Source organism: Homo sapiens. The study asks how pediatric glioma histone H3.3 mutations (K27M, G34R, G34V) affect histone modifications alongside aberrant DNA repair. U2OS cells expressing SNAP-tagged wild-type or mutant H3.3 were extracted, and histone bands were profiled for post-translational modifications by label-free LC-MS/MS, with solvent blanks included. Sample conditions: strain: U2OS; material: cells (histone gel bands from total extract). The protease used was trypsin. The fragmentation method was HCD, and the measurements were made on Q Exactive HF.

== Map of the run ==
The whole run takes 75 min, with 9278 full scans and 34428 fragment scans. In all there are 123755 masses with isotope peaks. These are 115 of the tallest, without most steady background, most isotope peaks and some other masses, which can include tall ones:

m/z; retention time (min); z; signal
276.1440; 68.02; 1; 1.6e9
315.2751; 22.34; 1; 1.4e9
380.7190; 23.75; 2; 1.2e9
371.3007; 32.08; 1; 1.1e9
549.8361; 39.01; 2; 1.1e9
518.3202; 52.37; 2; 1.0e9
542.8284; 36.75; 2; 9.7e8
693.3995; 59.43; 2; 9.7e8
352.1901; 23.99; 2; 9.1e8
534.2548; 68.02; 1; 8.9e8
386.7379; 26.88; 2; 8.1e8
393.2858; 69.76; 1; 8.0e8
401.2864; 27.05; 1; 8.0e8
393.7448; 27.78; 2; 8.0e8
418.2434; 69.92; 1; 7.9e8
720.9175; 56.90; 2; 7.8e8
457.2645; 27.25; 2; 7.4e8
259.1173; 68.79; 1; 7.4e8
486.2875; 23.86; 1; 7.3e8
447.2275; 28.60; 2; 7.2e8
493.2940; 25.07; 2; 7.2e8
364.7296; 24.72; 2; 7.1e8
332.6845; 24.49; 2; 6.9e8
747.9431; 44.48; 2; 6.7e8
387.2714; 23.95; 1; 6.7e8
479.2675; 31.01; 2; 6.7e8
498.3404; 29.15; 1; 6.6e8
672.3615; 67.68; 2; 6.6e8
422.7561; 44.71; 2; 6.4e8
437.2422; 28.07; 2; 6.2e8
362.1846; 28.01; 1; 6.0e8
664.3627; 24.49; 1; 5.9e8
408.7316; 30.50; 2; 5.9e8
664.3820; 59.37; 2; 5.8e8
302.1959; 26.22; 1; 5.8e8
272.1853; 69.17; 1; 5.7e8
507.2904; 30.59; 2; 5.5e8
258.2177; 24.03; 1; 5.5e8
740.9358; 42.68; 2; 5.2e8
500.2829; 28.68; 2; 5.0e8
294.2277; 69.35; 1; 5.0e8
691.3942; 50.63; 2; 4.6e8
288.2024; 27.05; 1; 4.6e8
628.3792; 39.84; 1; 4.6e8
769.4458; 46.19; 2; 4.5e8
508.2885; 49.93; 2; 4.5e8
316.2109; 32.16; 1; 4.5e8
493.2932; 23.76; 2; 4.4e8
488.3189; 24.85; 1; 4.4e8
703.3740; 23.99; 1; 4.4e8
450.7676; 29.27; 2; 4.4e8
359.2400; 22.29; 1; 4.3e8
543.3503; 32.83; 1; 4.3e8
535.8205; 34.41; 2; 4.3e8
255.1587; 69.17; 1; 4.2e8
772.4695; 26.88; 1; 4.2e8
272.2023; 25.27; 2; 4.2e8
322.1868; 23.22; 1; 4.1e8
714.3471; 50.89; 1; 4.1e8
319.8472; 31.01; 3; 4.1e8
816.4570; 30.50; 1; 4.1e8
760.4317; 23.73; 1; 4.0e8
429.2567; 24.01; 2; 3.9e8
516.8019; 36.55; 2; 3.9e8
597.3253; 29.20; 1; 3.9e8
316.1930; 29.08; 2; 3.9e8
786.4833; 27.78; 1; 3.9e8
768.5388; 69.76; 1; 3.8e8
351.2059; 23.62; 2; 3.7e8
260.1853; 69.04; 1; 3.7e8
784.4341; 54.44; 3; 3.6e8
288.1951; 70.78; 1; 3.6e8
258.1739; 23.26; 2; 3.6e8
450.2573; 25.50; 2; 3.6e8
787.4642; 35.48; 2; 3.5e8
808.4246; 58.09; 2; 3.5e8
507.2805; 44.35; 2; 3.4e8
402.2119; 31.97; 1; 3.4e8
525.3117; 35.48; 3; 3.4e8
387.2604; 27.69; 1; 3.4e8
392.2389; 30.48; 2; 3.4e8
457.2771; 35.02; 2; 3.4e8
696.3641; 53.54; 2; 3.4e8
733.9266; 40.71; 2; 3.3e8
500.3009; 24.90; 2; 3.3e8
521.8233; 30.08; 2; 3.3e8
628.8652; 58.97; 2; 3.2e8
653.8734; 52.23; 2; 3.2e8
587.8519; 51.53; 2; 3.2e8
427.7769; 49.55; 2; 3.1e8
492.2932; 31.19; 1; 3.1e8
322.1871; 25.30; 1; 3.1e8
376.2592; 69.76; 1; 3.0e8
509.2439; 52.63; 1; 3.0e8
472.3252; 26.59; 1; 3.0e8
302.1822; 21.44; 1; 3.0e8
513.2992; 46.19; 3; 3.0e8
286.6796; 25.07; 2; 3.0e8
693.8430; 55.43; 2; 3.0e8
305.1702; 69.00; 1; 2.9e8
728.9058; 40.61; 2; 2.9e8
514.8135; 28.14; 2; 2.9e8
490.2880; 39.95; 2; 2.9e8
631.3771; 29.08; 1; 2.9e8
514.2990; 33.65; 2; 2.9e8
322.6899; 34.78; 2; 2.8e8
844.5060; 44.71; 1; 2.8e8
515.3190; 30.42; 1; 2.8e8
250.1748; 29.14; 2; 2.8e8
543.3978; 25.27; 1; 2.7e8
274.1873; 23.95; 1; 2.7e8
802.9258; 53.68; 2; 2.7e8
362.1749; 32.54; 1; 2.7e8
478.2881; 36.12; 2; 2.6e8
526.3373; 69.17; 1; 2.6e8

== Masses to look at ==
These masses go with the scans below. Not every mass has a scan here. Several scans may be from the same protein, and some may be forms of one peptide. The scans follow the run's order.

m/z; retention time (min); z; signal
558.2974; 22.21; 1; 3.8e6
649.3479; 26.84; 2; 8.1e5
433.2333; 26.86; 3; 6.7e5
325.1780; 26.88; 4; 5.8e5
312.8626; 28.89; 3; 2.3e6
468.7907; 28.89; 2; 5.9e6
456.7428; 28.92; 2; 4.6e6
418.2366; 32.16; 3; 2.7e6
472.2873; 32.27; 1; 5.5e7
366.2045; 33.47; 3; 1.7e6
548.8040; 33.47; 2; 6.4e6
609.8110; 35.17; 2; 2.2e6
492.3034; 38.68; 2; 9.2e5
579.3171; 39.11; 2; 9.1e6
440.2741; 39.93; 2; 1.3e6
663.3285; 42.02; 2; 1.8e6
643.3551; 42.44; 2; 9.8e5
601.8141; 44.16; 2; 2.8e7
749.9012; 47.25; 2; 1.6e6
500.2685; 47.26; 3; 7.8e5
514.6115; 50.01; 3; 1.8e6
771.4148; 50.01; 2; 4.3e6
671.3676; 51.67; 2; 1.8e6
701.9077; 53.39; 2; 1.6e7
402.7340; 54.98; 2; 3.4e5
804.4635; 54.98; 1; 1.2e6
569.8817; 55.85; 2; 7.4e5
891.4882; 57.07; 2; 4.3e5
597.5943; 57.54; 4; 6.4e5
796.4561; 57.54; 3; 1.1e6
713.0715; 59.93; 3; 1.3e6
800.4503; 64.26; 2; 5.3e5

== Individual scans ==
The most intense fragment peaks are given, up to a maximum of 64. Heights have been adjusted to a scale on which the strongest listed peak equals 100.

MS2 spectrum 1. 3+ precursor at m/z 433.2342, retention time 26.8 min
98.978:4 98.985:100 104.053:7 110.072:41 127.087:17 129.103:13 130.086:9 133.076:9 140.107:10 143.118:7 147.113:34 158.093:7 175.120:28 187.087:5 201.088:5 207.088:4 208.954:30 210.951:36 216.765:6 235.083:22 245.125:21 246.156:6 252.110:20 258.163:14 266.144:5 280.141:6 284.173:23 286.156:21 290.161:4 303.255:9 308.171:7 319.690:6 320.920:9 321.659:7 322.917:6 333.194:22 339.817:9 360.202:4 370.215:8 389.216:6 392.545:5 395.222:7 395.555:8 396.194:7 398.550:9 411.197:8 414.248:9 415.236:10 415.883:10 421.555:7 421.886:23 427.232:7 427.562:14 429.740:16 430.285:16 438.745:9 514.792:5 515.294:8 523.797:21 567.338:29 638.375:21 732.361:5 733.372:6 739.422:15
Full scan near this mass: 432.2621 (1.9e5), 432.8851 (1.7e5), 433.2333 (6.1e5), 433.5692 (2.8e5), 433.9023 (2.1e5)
Match: NHGIHTAHK[+56.0262]AR, 0.90
From: Isoform 2 of Low molecular weight phosphotyrosine protein phosphatase (ACP1, P24666-2)
Peak identities: 110.07 -> immonium H, 158.09 -> y1-NH3, 175.12 -> y1, 235.08 -> b2-NH3, 246.16 -> y2, 252.11 -> b2, 280.14 -> b5²⁺, 284.17 -> y4²⁺, 308.17 -> internal HGI, 319.69 -> y5²⁺, 321.66 -> b6-H2O²⁺, 370.22 -> y6²⁺, 395.22 -> y10³⁺, 395.56 -> y10³⁺+i, 427.23 -> precursor-H2O³⁺, 427.56 -> precursor-NH3³⁺, 429.74 -> y7-H2O²⁺, 438.75 -> y7²⁺, 514.79 -> y9-H2O²⁺, 523.80 -> y9²⁺, 567.34 -> y4, 638.38 -> y5, 739.42 -> y6

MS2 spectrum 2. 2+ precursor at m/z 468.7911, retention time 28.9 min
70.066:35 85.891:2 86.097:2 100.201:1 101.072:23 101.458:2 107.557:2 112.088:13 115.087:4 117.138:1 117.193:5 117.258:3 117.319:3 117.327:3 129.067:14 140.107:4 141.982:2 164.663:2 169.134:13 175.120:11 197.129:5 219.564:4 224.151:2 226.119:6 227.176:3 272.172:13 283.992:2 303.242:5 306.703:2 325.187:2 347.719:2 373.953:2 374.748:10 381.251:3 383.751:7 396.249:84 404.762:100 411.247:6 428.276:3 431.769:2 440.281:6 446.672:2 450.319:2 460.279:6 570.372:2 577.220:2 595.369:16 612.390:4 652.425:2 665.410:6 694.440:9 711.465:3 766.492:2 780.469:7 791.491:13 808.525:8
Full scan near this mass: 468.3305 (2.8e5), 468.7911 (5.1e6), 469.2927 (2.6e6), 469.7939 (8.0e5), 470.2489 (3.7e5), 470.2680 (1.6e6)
Match: GAPVK[+56.0262]RPR, 0.90
From: Active regulator of SIRT1 (RPS19BP1, Q86WX3)
Peak identities: 70.07 -> immonium P, 101.07 -> a2, 112.09 -> immonium R-NH3, 129.07 -> b2, 169.13 -> internal PV-CO, 175.12 -> y1, 197.13 -> internal PV, 226.12 -> b3, 272.17 -> y2, 306.70 -> y4²⁺, 325.19 -> b4, 347.72 -> y5-NH3²⁺, 381.25 -> internal PVK[+56.0262], 396.25 -> y6-NH3²⁺, 404.76 -> y6²⁺, 411.25 -> y3-NH3, 428.28 -> y3, 431.77 -> y7-NH3²⁺, 440.28 -> y7²⁺, 460.28 -> precursor-NH3²⁺, 595.37 -> y4-NH3, 612.39 -> y4, 665.41 -> b6, 694.44 -> y5-NH3, 711.47 -> y5, 791.49 -> y6-NH3, 808.53 -> y6

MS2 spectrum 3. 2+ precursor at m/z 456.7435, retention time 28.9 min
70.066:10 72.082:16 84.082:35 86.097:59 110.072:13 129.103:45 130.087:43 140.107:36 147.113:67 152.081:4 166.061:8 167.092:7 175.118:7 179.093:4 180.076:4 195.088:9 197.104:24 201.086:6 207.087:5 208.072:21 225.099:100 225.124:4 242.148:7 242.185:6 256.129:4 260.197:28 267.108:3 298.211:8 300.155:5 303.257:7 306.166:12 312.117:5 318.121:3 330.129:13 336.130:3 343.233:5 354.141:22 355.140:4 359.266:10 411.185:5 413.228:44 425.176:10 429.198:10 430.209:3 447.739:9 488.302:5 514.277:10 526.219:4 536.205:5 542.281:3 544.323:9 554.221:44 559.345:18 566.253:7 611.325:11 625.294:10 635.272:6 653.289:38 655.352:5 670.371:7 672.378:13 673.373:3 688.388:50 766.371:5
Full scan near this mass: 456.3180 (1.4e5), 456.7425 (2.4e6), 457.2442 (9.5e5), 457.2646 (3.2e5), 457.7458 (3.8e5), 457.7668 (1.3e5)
Match: SHEAEVLK, 0.99
From: Stathmin (STMN1, P16949)
Peak identities: 72.08 -> immonium V, 84.08 -> immonium K-NH3, 86.10 -> immonium L/I, 110.07 -> immonium H, 129.10 -> y1-H2O, 130.09 -> y1-NH3, 147.11 -> y1, 197.10 -> a2, 201.09 -> internal EA, 207.09 -> b2-H2O, 225.10 -> b2, 242.19 -> y2-H2O, 260.20 -> y2, 267.11 -> internal HE, 300.16 -> internal AEV, 312.12 -> internal EAE-H2O, 330.13 -> internal EAE, 336.13 -> b3-H2O, 354.14 -> b3, 359.27 -> y3, 413.23 -> y7²⁺, 425.18 -> b4, 429.20 -> internal EAEV, 447.74 -> precursor-H2O²⁺, 554.22 -> b5, 559.35 -> y5, 625.29 -> a6, 653.29 -> b6, 670.37 -> y6-H2O, 688.39 -> y6, 766.37 -> b7

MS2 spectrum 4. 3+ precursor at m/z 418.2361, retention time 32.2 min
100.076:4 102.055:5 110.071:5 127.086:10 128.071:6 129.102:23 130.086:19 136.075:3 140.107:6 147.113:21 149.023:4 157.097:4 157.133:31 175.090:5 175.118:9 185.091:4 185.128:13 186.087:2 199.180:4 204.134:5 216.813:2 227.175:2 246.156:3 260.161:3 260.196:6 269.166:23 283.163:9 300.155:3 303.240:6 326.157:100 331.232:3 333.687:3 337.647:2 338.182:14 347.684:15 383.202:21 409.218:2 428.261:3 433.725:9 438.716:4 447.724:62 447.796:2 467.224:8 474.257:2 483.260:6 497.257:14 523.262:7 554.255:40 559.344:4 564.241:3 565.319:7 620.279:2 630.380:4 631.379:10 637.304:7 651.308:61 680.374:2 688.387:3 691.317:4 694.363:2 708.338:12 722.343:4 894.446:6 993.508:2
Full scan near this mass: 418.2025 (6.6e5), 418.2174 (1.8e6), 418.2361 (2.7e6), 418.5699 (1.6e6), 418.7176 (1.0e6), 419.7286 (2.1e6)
Relative to scan 3, the neutral mass is about 340.21 Da heavier. Shared peaks include that scan's y1, y2, y5 and y6. Moved by the same mass: scan 3's b2 to 565.32 (b4 here), b3 to 694.36 (b5 here), b5 to 894.45 (b7 here), b6 to 993.51 (b8 here).
Match: RK[+56.0262]SHEAEVLK, 0.80
From: Stathmin (STMN1, P16949), if the peptide is right
Peak identities: 102.06 -> immonium E, 110.07 -> immonium H, 129.10 -> y1-H2O, 130.09 -> y1-NH3, 147.11 -> y1, 260.20 -> y2, 283.16 -> b4²⁺, 300.16 -> internal AEV, 347.68 -> b5²⁺, 383.20 -> b6²⁺, 409.22 -> internal K[+56.0262]SH, 428.26 -> b3, 438.72 -> b7-H2O²⁺, 447.72 -> b7²⁺, 497.26 -> b8²⁺, 559.34 -> y5, 565.32 -> b4, 688.39 -> y6, 694.36 -> b5, 894.45 -> b7, 993.51 -> b8

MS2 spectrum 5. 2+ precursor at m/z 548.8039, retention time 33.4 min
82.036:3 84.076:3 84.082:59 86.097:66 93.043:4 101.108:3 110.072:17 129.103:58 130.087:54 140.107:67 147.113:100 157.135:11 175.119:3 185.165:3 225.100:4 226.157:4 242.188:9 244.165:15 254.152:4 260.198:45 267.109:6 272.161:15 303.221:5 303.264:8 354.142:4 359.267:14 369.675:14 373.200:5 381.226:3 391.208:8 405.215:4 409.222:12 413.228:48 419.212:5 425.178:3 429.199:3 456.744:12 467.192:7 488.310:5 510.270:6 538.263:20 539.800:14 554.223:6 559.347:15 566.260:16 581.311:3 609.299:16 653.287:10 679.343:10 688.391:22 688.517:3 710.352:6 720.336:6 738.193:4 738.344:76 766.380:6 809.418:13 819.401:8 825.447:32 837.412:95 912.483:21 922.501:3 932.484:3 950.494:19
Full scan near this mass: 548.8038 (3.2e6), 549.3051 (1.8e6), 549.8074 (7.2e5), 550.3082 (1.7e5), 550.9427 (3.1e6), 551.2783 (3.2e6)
Compared with scan 3, the neutral mass is about 184.12 Da heavier. Shared peaks include that scan's y1, y2, y3, y5, y6 and y7²⁺. Moved by the same mass: scan 3's b2 to 409.22 (b3 here), b3 to 538.26 (b4 here), b4 to 609.30 (b5 here), b5 to 738.34 (b6 here), b6 to 837.41 (b7 here).
Match: K[+56.0262]SHEAEVLK, 0.50; alternatively [+56.0262]-KSHEAEVLK, 0.35
The peaks do not settle the modification site.
From: Stathmin (STMN1, P16949)
Peak identities under the best match: 84.08 -> immonium K-NH3, 86.10 -> immonium L/I, 101.11 -> immonium K, 110.07 -> immonium H, 129.10 -> y1-H2O, 130.09 -> y1-NH3, 147.11 -> y1, 157.14 -> a1, 225.10 -> internal SH, 242.19 -> y2-H2O, 244.17 -> a2, 254.15 -> b2-H2O, 260.20 -> y2, 267.11 -> internal HE, 272.16 -> b2, 354.14 -> internal SHE, 359.27 -> y3, 369.68 -> b6²⁺, 381.23 -> a3, 391.21 -> b3-H2O, 409.22 -> b3, 413.23 -> y7²⁺, 419.21 -> b7²⁺, 425.18 -> internal SHEA, 429.20 -> internal EAEV, 456.74 -> y8²⁺, 467.19 -> internal HEAE, 488.31 -> y4, 510.27 -> a4, 538.26 -> b4, 539.80 -> precursor-H2O²⁺, 559.35 -> y5, 609.30 -> b5, 688.39 -> y6, 710.35 -> a6, 720.34 -> b6-H2O, 738.34 -> b6, 809.42 -> a7, 819.40 -> b7-H2O, 825.45 -> y7, 837.41 -> b7, 912.48 -> y8, 922.50 -> a8, 932.48 -> b8-H2O, 950.49 -> b8

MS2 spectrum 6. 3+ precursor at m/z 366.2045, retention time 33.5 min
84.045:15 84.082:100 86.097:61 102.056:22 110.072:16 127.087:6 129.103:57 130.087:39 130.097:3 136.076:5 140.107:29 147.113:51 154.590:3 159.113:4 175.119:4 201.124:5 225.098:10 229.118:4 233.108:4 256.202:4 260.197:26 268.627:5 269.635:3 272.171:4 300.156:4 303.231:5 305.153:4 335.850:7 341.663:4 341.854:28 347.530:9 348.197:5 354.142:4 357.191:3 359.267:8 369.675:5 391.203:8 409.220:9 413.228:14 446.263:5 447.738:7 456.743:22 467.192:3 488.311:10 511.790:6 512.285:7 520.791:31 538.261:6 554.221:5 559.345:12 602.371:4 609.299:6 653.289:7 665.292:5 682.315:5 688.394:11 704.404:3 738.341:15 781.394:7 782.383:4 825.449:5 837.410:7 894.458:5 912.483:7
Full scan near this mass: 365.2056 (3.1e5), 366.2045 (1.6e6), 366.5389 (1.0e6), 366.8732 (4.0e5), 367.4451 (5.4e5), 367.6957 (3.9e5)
Match: [+56.0262]-KSHEAEVLK, 0.45; alternatively K[+56.0262]SHEAEVLK, 0.40
The peaks do not settle the modification site.
From: Stathmin (STMN1, P16949)
Peak identities under the best match: 84.05 -> immonium E-H2O, 84.08 -> immonium K-NH3, 86.10 -> immonium L/I, 102.06 -> immonium E, 110.07 -> immonium H, 129.10 -> y1-H2O, 130.09 -> y1-NH3, 147.11 -> y1, 201.12 -> internal EV-CO, 225.10 -> internal SH, 229.12 -> internal EV, 260.20 -> y2, 269.64 -> b4²⁺, 300.16 -> internal AEV, 305.15 -> b5²⁺, 354.14 -> internal SHE, 359.27 -> y3, 369.68 -> b6²⁺, 409.22 -> b3, 413.23 -> y7²⁺, 447.74 -> y8-H2O²⁺, 456.74 -> y8²⁺, 467.19 -> internal HEAE, 488.31 -> y4, 538.26 -> b4, 559.35 -> y5, 609.30 -> b5, 688.39 -> y6, 738.34 -> b6, 825.45 -> y7, 837.41 -> b7, 894.46 -> y8-H2O, 912.48 -> y8

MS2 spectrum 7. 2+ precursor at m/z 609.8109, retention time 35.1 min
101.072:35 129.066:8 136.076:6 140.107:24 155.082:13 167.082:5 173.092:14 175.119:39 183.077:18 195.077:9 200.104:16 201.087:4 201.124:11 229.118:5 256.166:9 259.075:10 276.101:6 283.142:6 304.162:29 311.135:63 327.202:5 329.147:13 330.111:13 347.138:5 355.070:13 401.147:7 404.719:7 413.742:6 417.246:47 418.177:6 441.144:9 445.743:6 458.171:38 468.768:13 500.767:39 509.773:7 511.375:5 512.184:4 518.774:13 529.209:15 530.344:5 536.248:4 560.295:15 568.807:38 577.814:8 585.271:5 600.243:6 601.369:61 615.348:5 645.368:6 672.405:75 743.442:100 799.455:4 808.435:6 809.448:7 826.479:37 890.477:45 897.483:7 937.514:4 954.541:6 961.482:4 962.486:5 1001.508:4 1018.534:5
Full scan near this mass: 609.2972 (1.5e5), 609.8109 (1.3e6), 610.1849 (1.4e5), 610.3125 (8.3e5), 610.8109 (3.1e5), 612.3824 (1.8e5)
Match: EAQM[+15.9949]AAK[+56.0262]LER, 0.90
From: Stathmin (STMN1, P16949)
Peak identities: 101.07 -> immonium Q, 173.09 -> a2, 175.12 -> y1, 183.08 -> b2-H2O, 200.10 -> internal AQ, 201.09 -> b2, 256.17 -> internal AK[+56.0262], 276.10 -> internal QM[+15.9949], 304.16 -> y2, 311.14 -> b3-H2O, 327.20 -> internal AAK[+56.0262], 329.15 -> b3, 347.14 -> internal AQM[+15.9949], 413.74 -> y7-CH4SO²⁺, 417.25 -> y3, 418.18 -> internal AQM[+15.9949]A, 445.74 -> y7²⁺, 458.17 -> b4-H2O, 500.77 -> y8-H2O²⁺, 509.77 -> y8²⁺, 529.21 -> b5-H2O, 577.81 -> precursor-CH4SO²⁺, 600.24 -> b6-H2O, 601.37 -> y4, 672.41 -> y5, 743.44 -> y6, 826.48 -> y7-CH4SO, 890.48 -> y7, 954.54 -> y8-CH4SO, 1001.51 -> y8-NH3, 1018.53 -> y8

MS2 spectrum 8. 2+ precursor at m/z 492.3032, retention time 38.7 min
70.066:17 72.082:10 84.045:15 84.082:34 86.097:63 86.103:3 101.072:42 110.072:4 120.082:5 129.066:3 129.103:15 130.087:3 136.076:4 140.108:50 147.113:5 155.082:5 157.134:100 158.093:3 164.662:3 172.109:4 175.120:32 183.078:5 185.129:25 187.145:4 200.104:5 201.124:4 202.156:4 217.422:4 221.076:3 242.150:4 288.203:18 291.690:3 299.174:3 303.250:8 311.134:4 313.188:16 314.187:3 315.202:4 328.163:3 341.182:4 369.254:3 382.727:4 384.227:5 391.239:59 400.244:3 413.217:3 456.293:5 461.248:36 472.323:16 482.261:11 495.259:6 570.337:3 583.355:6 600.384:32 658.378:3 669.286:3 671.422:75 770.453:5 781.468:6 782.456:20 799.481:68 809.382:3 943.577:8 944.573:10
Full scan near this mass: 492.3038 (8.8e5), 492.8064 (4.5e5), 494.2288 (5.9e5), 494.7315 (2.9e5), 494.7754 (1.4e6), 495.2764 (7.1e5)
Match: AIQAQK[+56.0262]LR, 0.90
From: Active regulator of SIRT1 (RPS19BP1, Q86WX3)
Peak identities: 84.05 -> immonium Q-NH3, 86.10 -> immonium L/I, 101.07 -> immonium Q, 157.13 -> a2, 158.09 -> y1-NH3, 172.11 -> internal QA-CO, 175.12 -> y1, 185.13 -> b2, 200.10 -> internal QA, 242.15 -> internal IQ, 288.20 -> y2, 313.19 -> b3, 328.16 -> internal QAQ, 384.23 -> b4, 400.24 -> y6²⁺, 472.32 -> y3, 495.26 -> b5-NH3, 583.36 -> y4-NH3, 600.38 -> y4, 671.42 -> y5, 782.46 -> y6-NH3, 799.48 -> y6

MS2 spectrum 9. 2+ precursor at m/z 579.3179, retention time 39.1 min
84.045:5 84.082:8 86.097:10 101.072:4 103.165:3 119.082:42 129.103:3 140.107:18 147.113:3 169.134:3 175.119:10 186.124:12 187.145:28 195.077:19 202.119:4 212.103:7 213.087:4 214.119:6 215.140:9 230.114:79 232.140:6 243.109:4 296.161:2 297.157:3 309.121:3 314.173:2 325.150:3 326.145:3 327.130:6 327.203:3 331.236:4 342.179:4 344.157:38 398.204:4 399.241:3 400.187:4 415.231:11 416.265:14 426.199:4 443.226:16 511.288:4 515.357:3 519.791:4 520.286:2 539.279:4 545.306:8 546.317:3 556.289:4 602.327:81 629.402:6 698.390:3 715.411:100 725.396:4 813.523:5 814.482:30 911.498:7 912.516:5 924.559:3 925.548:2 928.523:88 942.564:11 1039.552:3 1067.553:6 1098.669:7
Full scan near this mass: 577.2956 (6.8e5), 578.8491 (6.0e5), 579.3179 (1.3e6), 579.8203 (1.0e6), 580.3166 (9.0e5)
Match: TQNVLGEK[+56.0262]GR, 0.90
From: Small ribosomal subunit protein uS3 (RPS3, P23396)
Peak identities: 84.05 -> immonium E-H2O, 86.10 -> immonium L/I, 101.07 -> immonium Q, 175.12 -> y1, 186.12 -> internal NV-CO, 202.12 -> a2, 212.10 -> b2-H2O, 213.09 -> b2-NH3, 214.12 -> internal NV, 230.11 -> b2, 232.14 -> y2, 243.11 -> internal QN, 296.16 -> internal EK[+56.0262]-H2O, 314.17 -> internal EK[+56.0262], 326.15 -> b3-H2O, 327.13 -> b3-NH3, 327.20 -> internal NVL, 342.18 -> internal QNV, 344.16 -> b3, 415.23 -> a4, 416.27 -> y3, 426.20 -> b4-NH3, 443.23 -> b4, 519.79 -> y9-H2O²⁺, 520.29 -> y9-NH3²⁺, 539.28 -> b5-NH3, 545.31 -> y4, 602.33 -> y5, 698.39 -> y6-NH3, 715.41 -> y6, 814.48 -> y7, 911.50 -> y8-NH3, 928.52 -> y8, 1039.55 -> y9-NH3

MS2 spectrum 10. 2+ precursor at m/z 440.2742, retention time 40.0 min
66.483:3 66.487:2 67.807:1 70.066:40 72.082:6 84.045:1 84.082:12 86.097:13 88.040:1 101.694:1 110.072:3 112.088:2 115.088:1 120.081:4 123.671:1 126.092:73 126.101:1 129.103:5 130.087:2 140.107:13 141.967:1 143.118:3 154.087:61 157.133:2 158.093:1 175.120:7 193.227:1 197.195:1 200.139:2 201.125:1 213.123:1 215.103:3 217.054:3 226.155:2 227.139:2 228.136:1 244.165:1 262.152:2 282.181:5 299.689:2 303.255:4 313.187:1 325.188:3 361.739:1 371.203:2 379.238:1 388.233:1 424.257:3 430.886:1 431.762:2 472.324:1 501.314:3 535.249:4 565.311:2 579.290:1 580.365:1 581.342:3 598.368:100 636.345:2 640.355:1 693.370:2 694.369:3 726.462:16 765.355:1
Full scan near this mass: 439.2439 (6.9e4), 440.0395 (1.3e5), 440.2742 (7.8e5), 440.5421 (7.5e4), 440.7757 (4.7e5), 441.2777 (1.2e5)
Match: PK[+56.0262]PINVR, 0.65
From: Ezrin (EZR, P15311) (or a close relative), if the peptide is right
Peak identities: 70.07 -> immonium P, 72.08 -> immonium V, 86.10 -> immonium L/I, 112.09 -> immonium R-NH3, 158.09 -> y1-NH3, 175.12 -> y1, 200.14 -> internal IN-CO, 228.14 -> internal IN, 282.18 -> b2, 299.69 -> y5²⁺, 325.19 -> internal PIN, 371.20 -> y3-NH3, 379.24 -> b3, 388.23 -> y3, 424.26 -> internal PINV, 431.76 -> precursor-NH3²⁺, 501.31 -> y4, 581.34 -> y5-NH3, 598.37 -> y5

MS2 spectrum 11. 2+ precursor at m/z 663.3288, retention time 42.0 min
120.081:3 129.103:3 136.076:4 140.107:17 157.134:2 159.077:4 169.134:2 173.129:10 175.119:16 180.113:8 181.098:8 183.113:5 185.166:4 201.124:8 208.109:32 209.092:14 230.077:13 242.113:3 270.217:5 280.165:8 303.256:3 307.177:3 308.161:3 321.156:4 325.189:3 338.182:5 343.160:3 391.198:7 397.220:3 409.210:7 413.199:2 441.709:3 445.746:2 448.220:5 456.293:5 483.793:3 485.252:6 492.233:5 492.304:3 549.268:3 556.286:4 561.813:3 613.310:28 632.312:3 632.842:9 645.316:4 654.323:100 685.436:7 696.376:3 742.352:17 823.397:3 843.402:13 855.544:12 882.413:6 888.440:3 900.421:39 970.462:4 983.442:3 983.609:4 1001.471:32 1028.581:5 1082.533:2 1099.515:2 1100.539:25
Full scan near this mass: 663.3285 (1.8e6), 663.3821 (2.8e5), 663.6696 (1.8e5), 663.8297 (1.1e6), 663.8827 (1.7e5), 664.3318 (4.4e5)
Match: QPVTGTEGAFYR, 0.99
From: LIM and cysteine-rich domains protein 1 (LMCD1, Q9NZU5)
Peak identities: 120.08 -> immonium F, 136.08 -> immonium Y, 159.08 -> internal TG, 173.13 -> internal VT-CO, 175.12 -> y1, 183.11 -> internal VT-H2O, 201.12 -> internal VT, 208.11 -> b2-H2O, 209.09 -> b2-NH3, 307.18 -> b3-H2O, 308.16 -> b3-NH3, 321.16 -> y2-NH3, 325.19 -> b3, 338.18 -> y2, 409.21 -> b4-NH3, 413.20 -> y7-H2O²⁺, 441.71 -> y8-H2O²⁺, 485.25 -> y3, 492.23 -> y9-H2O²⁺, 556.29 -> y4, 613.31 -> y5, 654.32 -> precursor-H2O²⁺, 742.35 -> y6, 823.40 -> b9-H2O, 843.40 -> y7, 882.41 -> y8-H2O, 900.42 -> y8, 970.46 -> b10-H2O, 1001.47 -> y9, 1082.53 -> y10-H2O, 1100.54 -> y10

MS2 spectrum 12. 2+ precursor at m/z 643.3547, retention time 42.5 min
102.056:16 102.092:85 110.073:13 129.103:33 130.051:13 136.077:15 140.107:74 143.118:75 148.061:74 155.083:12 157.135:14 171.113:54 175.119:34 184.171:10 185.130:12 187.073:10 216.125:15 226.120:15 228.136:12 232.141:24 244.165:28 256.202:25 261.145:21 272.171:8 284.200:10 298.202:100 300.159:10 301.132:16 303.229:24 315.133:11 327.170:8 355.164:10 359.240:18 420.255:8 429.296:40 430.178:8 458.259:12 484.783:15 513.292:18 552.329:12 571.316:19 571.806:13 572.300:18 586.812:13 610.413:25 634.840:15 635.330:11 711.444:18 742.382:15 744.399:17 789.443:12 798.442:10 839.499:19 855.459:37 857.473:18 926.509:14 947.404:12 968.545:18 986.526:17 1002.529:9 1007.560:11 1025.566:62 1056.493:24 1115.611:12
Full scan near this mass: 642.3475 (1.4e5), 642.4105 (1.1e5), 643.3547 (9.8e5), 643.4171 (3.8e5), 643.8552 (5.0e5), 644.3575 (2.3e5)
Match: VAIKDK[+56.0262]QEGIE, 0.85
From: DNA-directed RNA polymerase II subunit RPB11-a (POLR2J, P52435)
Peak identities: 102.06 -> immonium E, 130.05 -> y1-H2O, 143.12 -> a2, 148.06 -> y1, 171.11 -> b2, 256.20 -> a3, 261.15 -> y2, 284.20 -> b3, 300.16 -> y3-H2O, 315.13 -> internal QEG, 420.26 -> b7²⁺, 484.78 -> b8²⁺, 513.29 -> b9²⁺, 634.84 -> precursor-NH3²⁺, 711.44 -> b6, 839.50 -> b7, 968.55 -> b8, 1002.53 -> y8, 1007.56 -> b9-H2O, 1025.57 -> b9, 1115.61 -> y9

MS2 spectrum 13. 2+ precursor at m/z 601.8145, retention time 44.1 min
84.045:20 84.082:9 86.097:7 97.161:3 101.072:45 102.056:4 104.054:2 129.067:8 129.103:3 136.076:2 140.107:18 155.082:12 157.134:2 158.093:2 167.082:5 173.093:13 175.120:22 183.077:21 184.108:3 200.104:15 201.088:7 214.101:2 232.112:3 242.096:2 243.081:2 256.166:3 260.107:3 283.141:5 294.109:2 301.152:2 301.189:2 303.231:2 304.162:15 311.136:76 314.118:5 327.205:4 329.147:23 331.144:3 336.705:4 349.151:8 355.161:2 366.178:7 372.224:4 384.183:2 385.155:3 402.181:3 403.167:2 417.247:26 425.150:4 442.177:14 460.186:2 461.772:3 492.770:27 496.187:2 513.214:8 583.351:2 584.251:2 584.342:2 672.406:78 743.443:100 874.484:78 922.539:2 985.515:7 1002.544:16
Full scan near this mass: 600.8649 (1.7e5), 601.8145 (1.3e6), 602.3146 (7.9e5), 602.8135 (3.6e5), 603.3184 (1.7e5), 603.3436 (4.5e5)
Against scan 7, this peptide measures about 15.99 Da lighter. Shared peaks include that scan's b2, b3, y1, y2, y3, y5 and y6. Shifted by that mass: scan 7's y7 to 874.48, y8 to 1002.54.
Match: EAQMAAK[+56.0262]LER, 0.90
From: Stathmin (STMN1, P16949)
Peak identities: 84.05 -> immonium E-H2O, 86.10 -> immonium L/I, 101.07 -> immonium Q, 102.06 -> a1, 104.05 -> immonium M, 158.09 -> y1-NH3, 173.09 -> a2, 175.12 -> y1, 183.08 -> b2-H2O, 200.10 -> internal AQ, 201.09 -> b2, 232.11 -> internal QM-CO, 256.17 -> internal AK[+56.0262], 260.11 -> internal QM, 301.15 -> a3, 304.16 -> y2, 311.14 -> b3-H2O, 327.21 -> internal AAK[+56.0262], 329.15 -> b3, 331.14 -> internal AQM, 336.71 -> y5²⁺, 372.22 -> y6²⁺, 402.18 -> internal AQMA, 417.25 -> y3, 442.18 -> b4-H2O, 460.19 -> b4, 492.77 -> y8-H2O²⁺, 513.21 -> b5-H2O, 584.25 -> b6-H2O, 584.34 -> y4-NH3, 672.41 -> y5, 743.44 -> y6, 874.48 -> y7, 985.52 -> y8-NH3, 1002.54 -> y8

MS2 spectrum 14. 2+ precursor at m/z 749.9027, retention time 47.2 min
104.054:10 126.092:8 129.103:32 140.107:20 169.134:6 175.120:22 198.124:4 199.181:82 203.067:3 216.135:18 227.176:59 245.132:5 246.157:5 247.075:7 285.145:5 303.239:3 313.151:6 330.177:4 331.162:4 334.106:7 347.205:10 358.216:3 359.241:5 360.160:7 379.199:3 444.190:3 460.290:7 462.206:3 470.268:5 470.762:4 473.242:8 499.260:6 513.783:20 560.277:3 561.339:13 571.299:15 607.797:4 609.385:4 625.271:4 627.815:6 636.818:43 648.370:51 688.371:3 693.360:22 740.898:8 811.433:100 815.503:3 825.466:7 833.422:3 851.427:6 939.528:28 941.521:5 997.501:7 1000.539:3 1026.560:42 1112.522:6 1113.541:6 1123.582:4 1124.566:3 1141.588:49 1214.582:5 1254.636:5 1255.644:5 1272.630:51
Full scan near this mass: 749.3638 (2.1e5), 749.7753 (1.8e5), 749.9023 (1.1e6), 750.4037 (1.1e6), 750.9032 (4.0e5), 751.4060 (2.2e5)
Match: LLMDSKYSTLTAR, 0.99
From: LIM and cysteine-rich domains protein 1 (LMCD1, Q9NZU5)
Peak identities: 104.05 -> immonium M, 175.12 -> y1, 198.12 -> internal SK-H2O, 199.18 -> a2, 203.07 -> internal DS, 216.14 -> internal SK, 227.18 -> b2, 245.13 -> internal LM, 246.16 -> y2, 247.08 -> internal MD, 313.15 -> internal DSK-H2O, 330.18 -> y3-NH3, 331.16 -> internal DSK, 334.11 -> internal MDS, 347.21 -> y3, 358.22 -> b3, 360.16 -> internal LMD, 379.20 -> internal SKY, 460.29 -> y4, 462.21 -> internal MDSK, 470.27 -> y8²⁺, 473.24 -> b4, 513.78 -> y9²⁺, 560.28 -> b5, 561.34 -> y5, 571.30 -> y10²⁺, 627.82 -> y11-H2O²⁺, 636.82 -> y11²⁺, 648.37 -> y6, 688.37 -> b6, 693.36 -> y12²⁺, 740.90 -> precursor-H2O²⁺, 811.43 -> y7, 833.42 -> b7-H2O, 939.53 -> y8, 1026.56 -> y9, 1123.58 -> y10-H2O, 1124.57 -> y10-NH3, 1141.59 -> y10, 1272.63 -> y11

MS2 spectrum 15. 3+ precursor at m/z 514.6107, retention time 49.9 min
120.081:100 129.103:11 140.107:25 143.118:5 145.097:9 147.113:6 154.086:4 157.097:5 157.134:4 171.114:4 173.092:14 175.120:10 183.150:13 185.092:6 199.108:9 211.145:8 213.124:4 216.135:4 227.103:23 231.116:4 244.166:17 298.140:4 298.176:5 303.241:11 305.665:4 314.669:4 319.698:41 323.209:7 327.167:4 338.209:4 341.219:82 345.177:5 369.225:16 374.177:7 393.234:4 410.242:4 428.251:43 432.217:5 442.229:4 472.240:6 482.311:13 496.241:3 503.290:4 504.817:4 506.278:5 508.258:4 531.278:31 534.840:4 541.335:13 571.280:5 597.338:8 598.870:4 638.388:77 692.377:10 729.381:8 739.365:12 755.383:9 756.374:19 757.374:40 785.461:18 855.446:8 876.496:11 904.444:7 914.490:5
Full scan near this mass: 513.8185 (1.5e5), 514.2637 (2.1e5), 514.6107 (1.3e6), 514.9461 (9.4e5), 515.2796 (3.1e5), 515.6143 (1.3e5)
Match: SKESVPEFPLSPPK, 0.99
From: Stathmin (STMN1, P16949)
Peak identities: 120.08 -> immonium F, 129.10 -> y1-H2O, 147.11 -> y1, 157.10 -> internal SP-CO, 171.11 -> y3²⁺, 173.09 -> b3²⁺, 183.15 -> internal PL-CO, 185.09 -> internal SP, 199.11 -> b2-NH3, 211.15 -> internal PL, 216.14 -> b2, 227.10 -> internal PE, 244.17 -> y2, 298.18 -> internal PLS, 305.67 -> b6-H2O²⁺, 314.67 -> b6²⁺, 319.70 -> y6²⁺, 323.21 -> y3-H2O, 327.17 -> b3-H2O, 341.22 -> y3, 345.18 -> b3, 393.23 -> y7²⁺, 410.24 -> y4-H2O, 428.25 -> y4, 506.28 -> y9²⁺, 531.28 -> b5, 541.34 -> y5, 638.39 -> y6, 729.38 -> a7, 739.37 -> b7-H2O, 757.37 -> b7, 785.46 -> y7, 904.44 -> b8

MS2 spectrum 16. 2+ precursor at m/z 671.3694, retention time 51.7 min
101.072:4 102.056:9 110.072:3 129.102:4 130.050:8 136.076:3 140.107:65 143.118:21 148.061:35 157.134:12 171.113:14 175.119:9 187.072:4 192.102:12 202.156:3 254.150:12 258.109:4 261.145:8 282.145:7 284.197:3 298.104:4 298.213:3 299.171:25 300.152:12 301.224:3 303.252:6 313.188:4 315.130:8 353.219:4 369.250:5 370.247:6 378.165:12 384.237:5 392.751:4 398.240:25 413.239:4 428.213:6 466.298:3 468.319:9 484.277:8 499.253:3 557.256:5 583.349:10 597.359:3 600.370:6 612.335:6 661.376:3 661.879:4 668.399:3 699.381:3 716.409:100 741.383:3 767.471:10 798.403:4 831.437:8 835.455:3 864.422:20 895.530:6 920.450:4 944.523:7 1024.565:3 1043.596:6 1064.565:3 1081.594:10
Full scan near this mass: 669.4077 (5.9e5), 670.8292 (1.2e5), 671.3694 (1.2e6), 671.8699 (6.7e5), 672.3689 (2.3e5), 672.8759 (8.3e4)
Against scan 12, the neutral mass is about 56.03 Da heavier. Recurring here: that scan's b2, b3, y1 and y2. Shifted by that mass: that scan's b6 to 767.47, b7 to 895.53, b8 to 1024.57, b9 to 1081.59.
Match: VAIK[+56.0262]DK[+56.0262]QEGIE, 0.90
From: DNA-directed RNA polymerase II subunit RPB11-a (POLR2J, P52435)
Peak identities: 101.07 -> immonium Q, 102.06 -> immonium E, 130.05 -> y1-H2O, 143.12 -> a2, 148.06 -> y1, 171.11 -> b2, 261.15 -> y2, 284.20 -> b3, 300.15 -> y3-H2O, 315.13 -> internal QEG, 369.25 -> internal AIK[+56.0262], 384.24 -> b6²⁺, 413.24 -> internal IK[+56.0262]D, 428.21 -> internal DK[+56.0262]Q, 468.32 -> b4, 484.28 -> internal K[+56.0262]DK[+56.0262], 499.25 -> internal K[+56.0262]QEG, 557.26 -> y5-H2O, 583.35 -> b5, 597.36 -> internal IK[+56.0262]DK[+56.0262], 612.34 -> internal K[+56.0262]DK[+56.0262]Q, 741.38 -> y6-H2O, 767.47 -> b6, 895.53 -> b7, 1024.57 -> b8, 1064.57 -> b9-NH3, 1081.59 -> b9

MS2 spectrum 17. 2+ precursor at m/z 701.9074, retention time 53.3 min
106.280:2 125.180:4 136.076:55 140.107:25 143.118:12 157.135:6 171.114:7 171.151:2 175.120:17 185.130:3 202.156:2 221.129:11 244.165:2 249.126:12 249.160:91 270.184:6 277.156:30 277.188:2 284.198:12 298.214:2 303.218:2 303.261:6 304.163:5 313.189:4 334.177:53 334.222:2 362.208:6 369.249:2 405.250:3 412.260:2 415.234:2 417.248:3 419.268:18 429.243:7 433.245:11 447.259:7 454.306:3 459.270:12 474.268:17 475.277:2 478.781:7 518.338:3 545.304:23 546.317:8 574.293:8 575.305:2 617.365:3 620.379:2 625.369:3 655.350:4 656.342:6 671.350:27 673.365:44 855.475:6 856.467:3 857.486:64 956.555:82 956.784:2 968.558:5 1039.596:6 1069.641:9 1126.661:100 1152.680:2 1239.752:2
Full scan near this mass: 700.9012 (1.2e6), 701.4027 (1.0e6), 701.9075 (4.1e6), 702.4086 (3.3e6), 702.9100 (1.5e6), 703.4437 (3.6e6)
Match: YIGIVK[+56.0262]QAGLER, 0.90
From: Heterogeneous nuclear ribonucleoprotein F (HNRNPF, P52597)
Peak identities: 136.08 -> immonium Y, 143.12 -> internal IG-CO, 171.11 -> internal IG, 175.12 -> y1, 249.16 -> a2, 270.18 -> internal GIV, 277.16 -> b2, 284.20 -> internal VK[+56.0262], 304.16 -> y2, 313.19 -> internal K[+56.0262]Q, 334.18 -> b3, 412.26 -> internal VK[+56.0262]Q, 417.25 -> y3, 419.27 -> a4, 429.24 -> y7²⁺, 447.26 -> b4, 454.31 -> internal GIVK[+56.0262], 474.27 -> y4, 478.78 -> y8²⁺, 545.30 -> y5, 620.38 -> y11²⁺, 655.35 -> y6-H2O, 656.34 -> y6-NH3, 673.37 -> y6, 857.49 -> y7, 956.56 -> y8, 968.56 -> b9-H2O, 1069.64 -> y9, 1126.66 -> y10, 1239.75 -> y11

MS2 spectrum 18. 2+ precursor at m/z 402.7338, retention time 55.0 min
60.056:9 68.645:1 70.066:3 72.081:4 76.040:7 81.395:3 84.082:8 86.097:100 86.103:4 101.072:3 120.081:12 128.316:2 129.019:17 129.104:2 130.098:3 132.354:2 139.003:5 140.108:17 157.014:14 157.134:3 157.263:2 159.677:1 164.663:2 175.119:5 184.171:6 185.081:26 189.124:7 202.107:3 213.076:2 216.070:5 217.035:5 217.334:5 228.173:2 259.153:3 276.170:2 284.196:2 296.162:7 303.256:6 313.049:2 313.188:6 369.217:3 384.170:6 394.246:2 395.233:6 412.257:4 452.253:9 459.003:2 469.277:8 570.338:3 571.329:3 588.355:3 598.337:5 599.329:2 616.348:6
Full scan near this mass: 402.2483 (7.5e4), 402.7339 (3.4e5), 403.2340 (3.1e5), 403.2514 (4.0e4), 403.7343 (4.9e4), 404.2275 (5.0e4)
Match: QK[+56.0262]VGFLG, 0.85
From: Exosome complex component RRP42 (EXOSC7, Q15024)
Peak identities: 72.08 -> immonium V, 76.04 -> y1, 86.10 -> immonium L/I, 101.07 -> a1, 120.08 -> immonium F, 189.12 -> y2, 284.20 -> internal K[+56.0262]V, 296.16 -> b2-NH3, 313.19 -> b2, 394.25 -> b3-H2O, 395.23 -> b3-NH3, 412.26 -> b3, 452.25 -> b4-NH3, 469.28 -> b4, 588.36 -> a5, 598.34 -> b5-H2O, 616.35 -> b5

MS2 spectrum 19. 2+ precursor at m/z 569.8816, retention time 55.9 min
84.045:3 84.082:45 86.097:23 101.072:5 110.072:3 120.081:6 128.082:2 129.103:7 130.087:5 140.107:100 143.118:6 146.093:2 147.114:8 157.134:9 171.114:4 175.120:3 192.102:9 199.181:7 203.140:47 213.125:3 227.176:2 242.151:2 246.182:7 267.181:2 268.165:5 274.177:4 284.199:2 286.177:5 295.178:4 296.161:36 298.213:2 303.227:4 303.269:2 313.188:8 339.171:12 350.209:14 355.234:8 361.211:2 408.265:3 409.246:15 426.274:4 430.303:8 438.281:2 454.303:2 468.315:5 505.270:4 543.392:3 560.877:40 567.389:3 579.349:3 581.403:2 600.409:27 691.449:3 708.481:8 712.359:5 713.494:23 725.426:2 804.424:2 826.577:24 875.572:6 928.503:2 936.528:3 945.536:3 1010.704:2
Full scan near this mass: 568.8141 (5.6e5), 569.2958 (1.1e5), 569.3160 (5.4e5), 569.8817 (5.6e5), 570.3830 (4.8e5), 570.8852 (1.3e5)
Match: QK[+56.0262]LLGLK[+56.0262]VK, 0.90
From: Ubiquitin-like domain-containing CTD phosphatase 1 (UBLCP1, Q8WVY7)
Peak identities: 84.05 -> immonium Q-NH3, 84.08 -> immonium K-NH3, 86.10 -> immonium L/I, 101.07 -> a1, 129.10 -> y1-H2O, 130.09 -> y1-NH3, 143.12 -> internal LG-CO, 147.11 -> y1, 171.11 -> internal LG, 199.18 -> internal LL-CO, 227.18 -> internal LL, 246.18 -> y2, 284.20 -> internal K[+56.0262]V, 295.18 -> b2-H2O, 296.16 -> b2-NH3, 298.21 -> internal K[+56.0262]L, 313.19 -> b2, 355.23 -> b6²⁺, 408.27 -> b3-H2O, 409.25 -> b3-NH3, 426.27 -> b3, 430.30 -> y3, 454.30 -> internal GLK[+56.0262]V, 468.32 -> internal K[+56.0262]LLG, 543.39 -> y4, 560.88 -> precursor-H2O²⁺, 579.35 -> b5-NH3, 600.41 -> y5, 691.45 -> b6-H2O, 713.49 -> y6, 826.58 -> y7, 875.57 -> b7-H2O, 1010.70 -> y8

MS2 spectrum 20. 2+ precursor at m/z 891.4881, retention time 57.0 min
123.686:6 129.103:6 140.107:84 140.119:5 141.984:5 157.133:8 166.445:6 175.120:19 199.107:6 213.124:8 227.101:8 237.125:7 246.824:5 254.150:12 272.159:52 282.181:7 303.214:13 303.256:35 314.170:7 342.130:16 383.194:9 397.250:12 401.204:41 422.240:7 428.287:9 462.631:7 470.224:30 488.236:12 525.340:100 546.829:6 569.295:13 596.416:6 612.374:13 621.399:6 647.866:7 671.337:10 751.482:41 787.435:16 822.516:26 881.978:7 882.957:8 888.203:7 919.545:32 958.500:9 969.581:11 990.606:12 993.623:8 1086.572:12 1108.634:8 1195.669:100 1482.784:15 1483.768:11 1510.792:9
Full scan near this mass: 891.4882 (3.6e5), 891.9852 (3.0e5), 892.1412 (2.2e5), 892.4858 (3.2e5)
Match: SK[+56.0262]ESVPEFPLSPPK[+56.0262]K, 0.90
From: Stathmin (STMN1, P16949)
Peak identities: 129.10 -> y1-H2O, 199.11 -> internal PE-CO, 227.10 -> internal PE, 254.15 -> b2-H2O, 272.16 -> b2, 282.18 -> internal PK[+56.0262], 314.17 -> internal K[+56.0262]E, 383.19 -> b3-H2O, 401.20 -> b3, 428.29 -> y3, 470.22 -> b4-H2O, 488.24 -> b4, 525.34 -> y4, 569.30 -> b5-H2O, 612.37 -> y5, 647.87 -> y11²⁺, 671.34 -> internal PEFPLS, 822.52 -> y7, 969.58 -> y8, 1195.67 -> y10, 1510.79 -> y13

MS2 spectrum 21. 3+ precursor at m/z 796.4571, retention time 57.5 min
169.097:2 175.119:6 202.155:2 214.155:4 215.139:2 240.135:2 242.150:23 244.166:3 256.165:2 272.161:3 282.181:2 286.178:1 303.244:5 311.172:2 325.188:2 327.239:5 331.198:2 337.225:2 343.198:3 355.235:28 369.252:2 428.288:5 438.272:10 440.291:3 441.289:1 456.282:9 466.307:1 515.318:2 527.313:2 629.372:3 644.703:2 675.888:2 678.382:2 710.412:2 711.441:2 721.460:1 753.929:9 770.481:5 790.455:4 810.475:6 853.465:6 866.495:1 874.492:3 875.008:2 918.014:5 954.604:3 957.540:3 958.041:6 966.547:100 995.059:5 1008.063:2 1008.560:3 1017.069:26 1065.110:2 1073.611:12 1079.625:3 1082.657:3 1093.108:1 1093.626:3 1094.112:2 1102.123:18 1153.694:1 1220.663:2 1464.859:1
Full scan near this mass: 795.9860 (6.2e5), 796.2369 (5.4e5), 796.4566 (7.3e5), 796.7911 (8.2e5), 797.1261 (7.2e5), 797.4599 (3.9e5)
Match: K[+56.0262]GLTPSQIGVILRDSHGVAQVR, 0.90
From: Small ribosomal subunit protein uS15 (RPS13, P62277)
Peak identities: 175.12 -> y1, 214.16 -> a2, 215.14 -> internal LT, 242.15 -> b2, 272.16 -> internal GLT, 327.24 -> a3, 337.23 -> b3-H2O, 355.24 -> b3, 428.29 -> a4, 438.27 -> b4-H2O, 456.28 -> b4, 629.37 -> y6, 675.89 -> y12²⁺, 678.38 -> y19³⁺, 753.93 -> y14²⁺, 790.46 -> precursor-H2O³⁺, 810.48 -> y15²⁺, 853.47 -> y8, 874.49 -> y16²⁺, 918.01 -> y17²⁺, 957.54 -> y18-H2O²⁺, 958.04 -> b18²⁺, 966.55 -> y18²⁺, 1008.06 -> y19-H2O²⁺, 1008.56 -> y19-NH3²⁺, 1017.07 -> y19²⁺, 1065.11 -> y20-NH3²⁺, 1073.61 -> y20²⁺, 1093.11 -> y21-H2O²⁺, 1102.12 -> y21²⁺, 1220.66 -> y11-NH3

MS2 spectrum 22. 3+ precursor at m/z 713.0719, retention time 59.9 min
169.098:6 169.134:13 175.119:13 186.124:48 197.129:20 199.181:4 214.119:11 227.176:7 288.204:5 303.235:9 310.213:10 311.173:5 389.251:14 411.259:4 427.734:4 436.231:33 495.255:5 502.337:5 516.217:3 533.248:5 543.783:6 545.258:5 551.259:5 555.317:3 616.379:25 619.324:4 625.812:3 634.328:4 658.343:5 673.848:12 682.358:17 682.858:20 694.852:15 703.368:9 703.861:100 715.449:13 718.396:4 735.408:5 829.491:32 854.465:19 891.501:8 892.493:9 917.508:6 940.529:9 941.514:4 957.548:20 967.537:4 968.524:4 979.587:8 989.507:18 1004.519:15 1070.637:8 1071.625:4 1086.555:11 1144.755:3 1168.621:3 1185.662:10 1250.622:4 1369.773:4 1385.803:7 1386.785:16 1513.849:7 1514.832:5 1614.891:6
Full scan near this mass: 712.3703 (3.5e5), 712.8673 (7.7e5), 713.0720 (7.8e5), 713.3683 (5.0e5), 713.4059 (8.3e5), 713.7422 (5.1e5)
Match: NVPVITGSK[+56.0262]DLQNVNITLR, 0.90
From: Prohibitin 1 (PHB1, P35232)
Peak identities: 175.12 -> y1, 186.12 -> a2, 214.12 -> b2, 288.20 -> y2, 310.21 -> internal PVI, 311.17 -> b3, 389.25 -> y3, 411.26 -> internal PVIT, 502.34 -> y4, 555.32 -> internal PVITGS, 616.38 -> y5, 703.37 -> b13-NH3²⁺, 715.45 -> y6, 829.49 -> y7, 940.53 -> y8-NH3, 957.55 -> y8, 1070.64 -> y9, 1185.66 -> y10, 1369.77 -> y11, 1513.85 -> y13, 1614.89 -> y14

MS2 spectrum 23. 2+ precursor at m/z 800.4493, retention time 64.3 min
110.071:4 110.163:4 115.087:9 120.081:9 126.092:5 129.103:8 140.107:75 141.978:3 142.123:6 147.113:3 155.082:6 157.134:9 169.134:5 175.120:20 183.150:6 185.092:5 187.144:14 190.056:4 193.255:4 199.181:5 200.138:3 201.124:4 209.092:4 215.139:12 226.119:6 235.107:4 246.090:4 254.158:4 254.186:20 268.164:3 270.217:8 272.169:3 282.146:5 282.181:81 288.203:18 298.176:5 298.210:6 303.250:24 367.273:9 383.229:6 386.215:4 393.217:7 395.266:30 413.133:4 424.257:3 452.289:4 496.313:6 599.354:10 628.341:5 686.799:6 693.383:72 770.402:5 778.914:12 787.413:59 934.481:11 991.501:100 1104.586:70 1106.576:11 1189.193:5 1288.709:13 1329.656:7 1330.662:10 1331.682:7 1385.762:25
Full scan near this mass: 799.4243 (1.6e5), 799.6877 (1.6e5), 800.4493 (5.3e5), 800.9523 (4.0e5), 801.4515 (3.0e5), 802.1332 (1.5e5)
Match: LTPK[+56.0262]IGFPWSEIR, 0.90
From: Ezrin (EZR, P15311) (or a close relative)
Peak identities: 120.08 -> immonium F, 175.12 -> y1, 187.14 -> a2, 215.14 -> b2, 254.19 -> internal PK[+56.0262]-CO, 282.18 -> internal PK[+56.0262], 288.20 -> y2, 383.23 -> internal TPK[+56.0262], 395.27 -> internal PK[+56.0262]I, 452.29 -> internal PK[+56.0262]IG, 496.31 -> b4, 599.35 -> internal PK[+56.0262]IGF, 693.38 -> y11²⁺, 787.41 -> y6, 934.48 -> y7, 991.50 -> y8, 1104.59 -> y9, 1288.71 -> y10, 1385.76 -> y11

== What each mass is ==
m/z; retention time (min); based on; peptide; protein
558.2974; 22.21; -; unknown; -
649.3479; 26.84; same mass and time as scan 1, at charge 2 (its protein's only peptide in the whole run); NHGIHTAHK[+56.0262]AR; ACP1 (rests on one peptide)
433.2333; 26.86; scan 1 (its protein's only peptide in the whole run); NHGIHTAHK[+56.0262]AR; ACP1 (rests on one peptide)
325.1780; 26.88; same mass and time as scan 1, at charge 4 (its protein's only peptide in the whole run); NHGIHTAHK[+56.0262]AR; ACP1 (rests on one peptide)
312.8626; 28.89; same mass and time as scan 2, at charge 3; GAPVK[+56.0262]RPR; RPS19BP1
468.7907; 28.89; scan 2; GAPVK[+56.0262]RPR; RPS19BP1
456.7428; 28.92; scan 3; SHEAEVLK; STMN1
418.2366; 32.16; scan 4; RK[+56.0262]SHEAEVLK (uncertain); STMN1, if the peptide is right
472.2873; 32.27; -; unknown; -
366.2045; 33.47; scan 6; [+56.0262]-KSHEAEVLK (site uncertain); STMN1
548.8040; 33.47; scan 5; K[+56.0262]SHEAEVLK (site uncertain); STMN1
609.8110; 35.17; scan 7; EAQM[+15.9949]AAK[+56.0262]LER; STMN1
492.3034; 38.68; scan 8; AIQAQK[+56.0262]LR; RPS19BP1
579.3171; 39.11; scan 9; TQNVLGEK[+56.0262]GR; RPS3
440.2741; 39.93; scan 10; PK[+56.0262]PINVR (uncertain); EZR (or a close relative), if the peptide is right
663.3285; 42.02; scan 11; QPVTGTEGAFYR; LMCD1
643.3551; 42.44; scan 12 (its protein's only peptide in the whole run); VAIKDK[+56.0262]QEGIE; POLR2J (rests on one peptide)
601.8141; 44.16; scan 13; EAQMAAK[+56.0262]LER; STMN1
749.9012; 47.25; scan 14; LLMDSKYSTLTAR; LMCD1
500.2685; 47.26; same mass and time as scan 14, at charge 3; LLMDSKYSTLTAR; LMCD1
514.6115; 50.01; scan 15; SKESVPEFPLSPPK; STMN1
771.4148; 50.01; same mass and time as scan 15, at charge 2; SKESVPEFPLSPPK; STMN1
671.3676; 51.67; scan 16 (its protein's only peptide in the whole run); VAIK[+56.0262]DK[+56.0262]QEGIE; POLR2J (rests on one peptide)
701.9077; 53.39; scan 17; YIGIVK[+56.0262]QAGLER; HNRNPF
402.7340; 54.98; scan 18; QK[+56.0262]VGFLG; EXOSC7
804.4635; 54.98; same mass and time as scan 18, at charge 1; QK[+56.0262]VGFLG; EXOSC7
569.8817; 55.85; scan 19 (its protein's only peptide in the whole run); QK[+56.0262]LLGLK[+56.0262]VK; UBLCP1 (rests on one peptide)
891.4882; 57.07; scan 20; SK[+56.0262]ESVPEFPLSPPK[+56.0262]K; STMN1
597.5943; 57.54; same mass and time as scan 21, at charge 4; K[+56.0262]GLTPSQIGVILRDSHGVAQVR; RPS13
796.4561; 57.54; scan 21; K[+56.0262]GLTPSQIGVILRDSHGVAQVR; RPS13
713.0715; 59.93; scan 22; NVPVITGSK[+56.0262]DLQNVNITLR; PHB1
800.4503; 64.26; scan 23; LTPK[+56.0262]IGFPWSEIR; EZR (or a close relative)

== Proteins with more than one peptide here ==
- Scans 2 and 8: 2 peptides of Active regulator of SIRT1 (RPS19BP1, Q86WX3). These scans cover residues 30-37 and 41-48 of its 136 residues.
- Scans 3, 5, 6, 7, 13, 15 and 20: 5 peptides of Stathmin (STMN1, P16949). These scans cover residues 28-42, 62-70 and 113-122 of its 149 residues. Scan 4 may belong here too.
- Scans 11 and 14: 2 peptides of LIM and cysteine-rich domains protein 1 (LMCD1, Q9NZU5). These scans cover residues 72-84 and 142-153 of its 365 residues.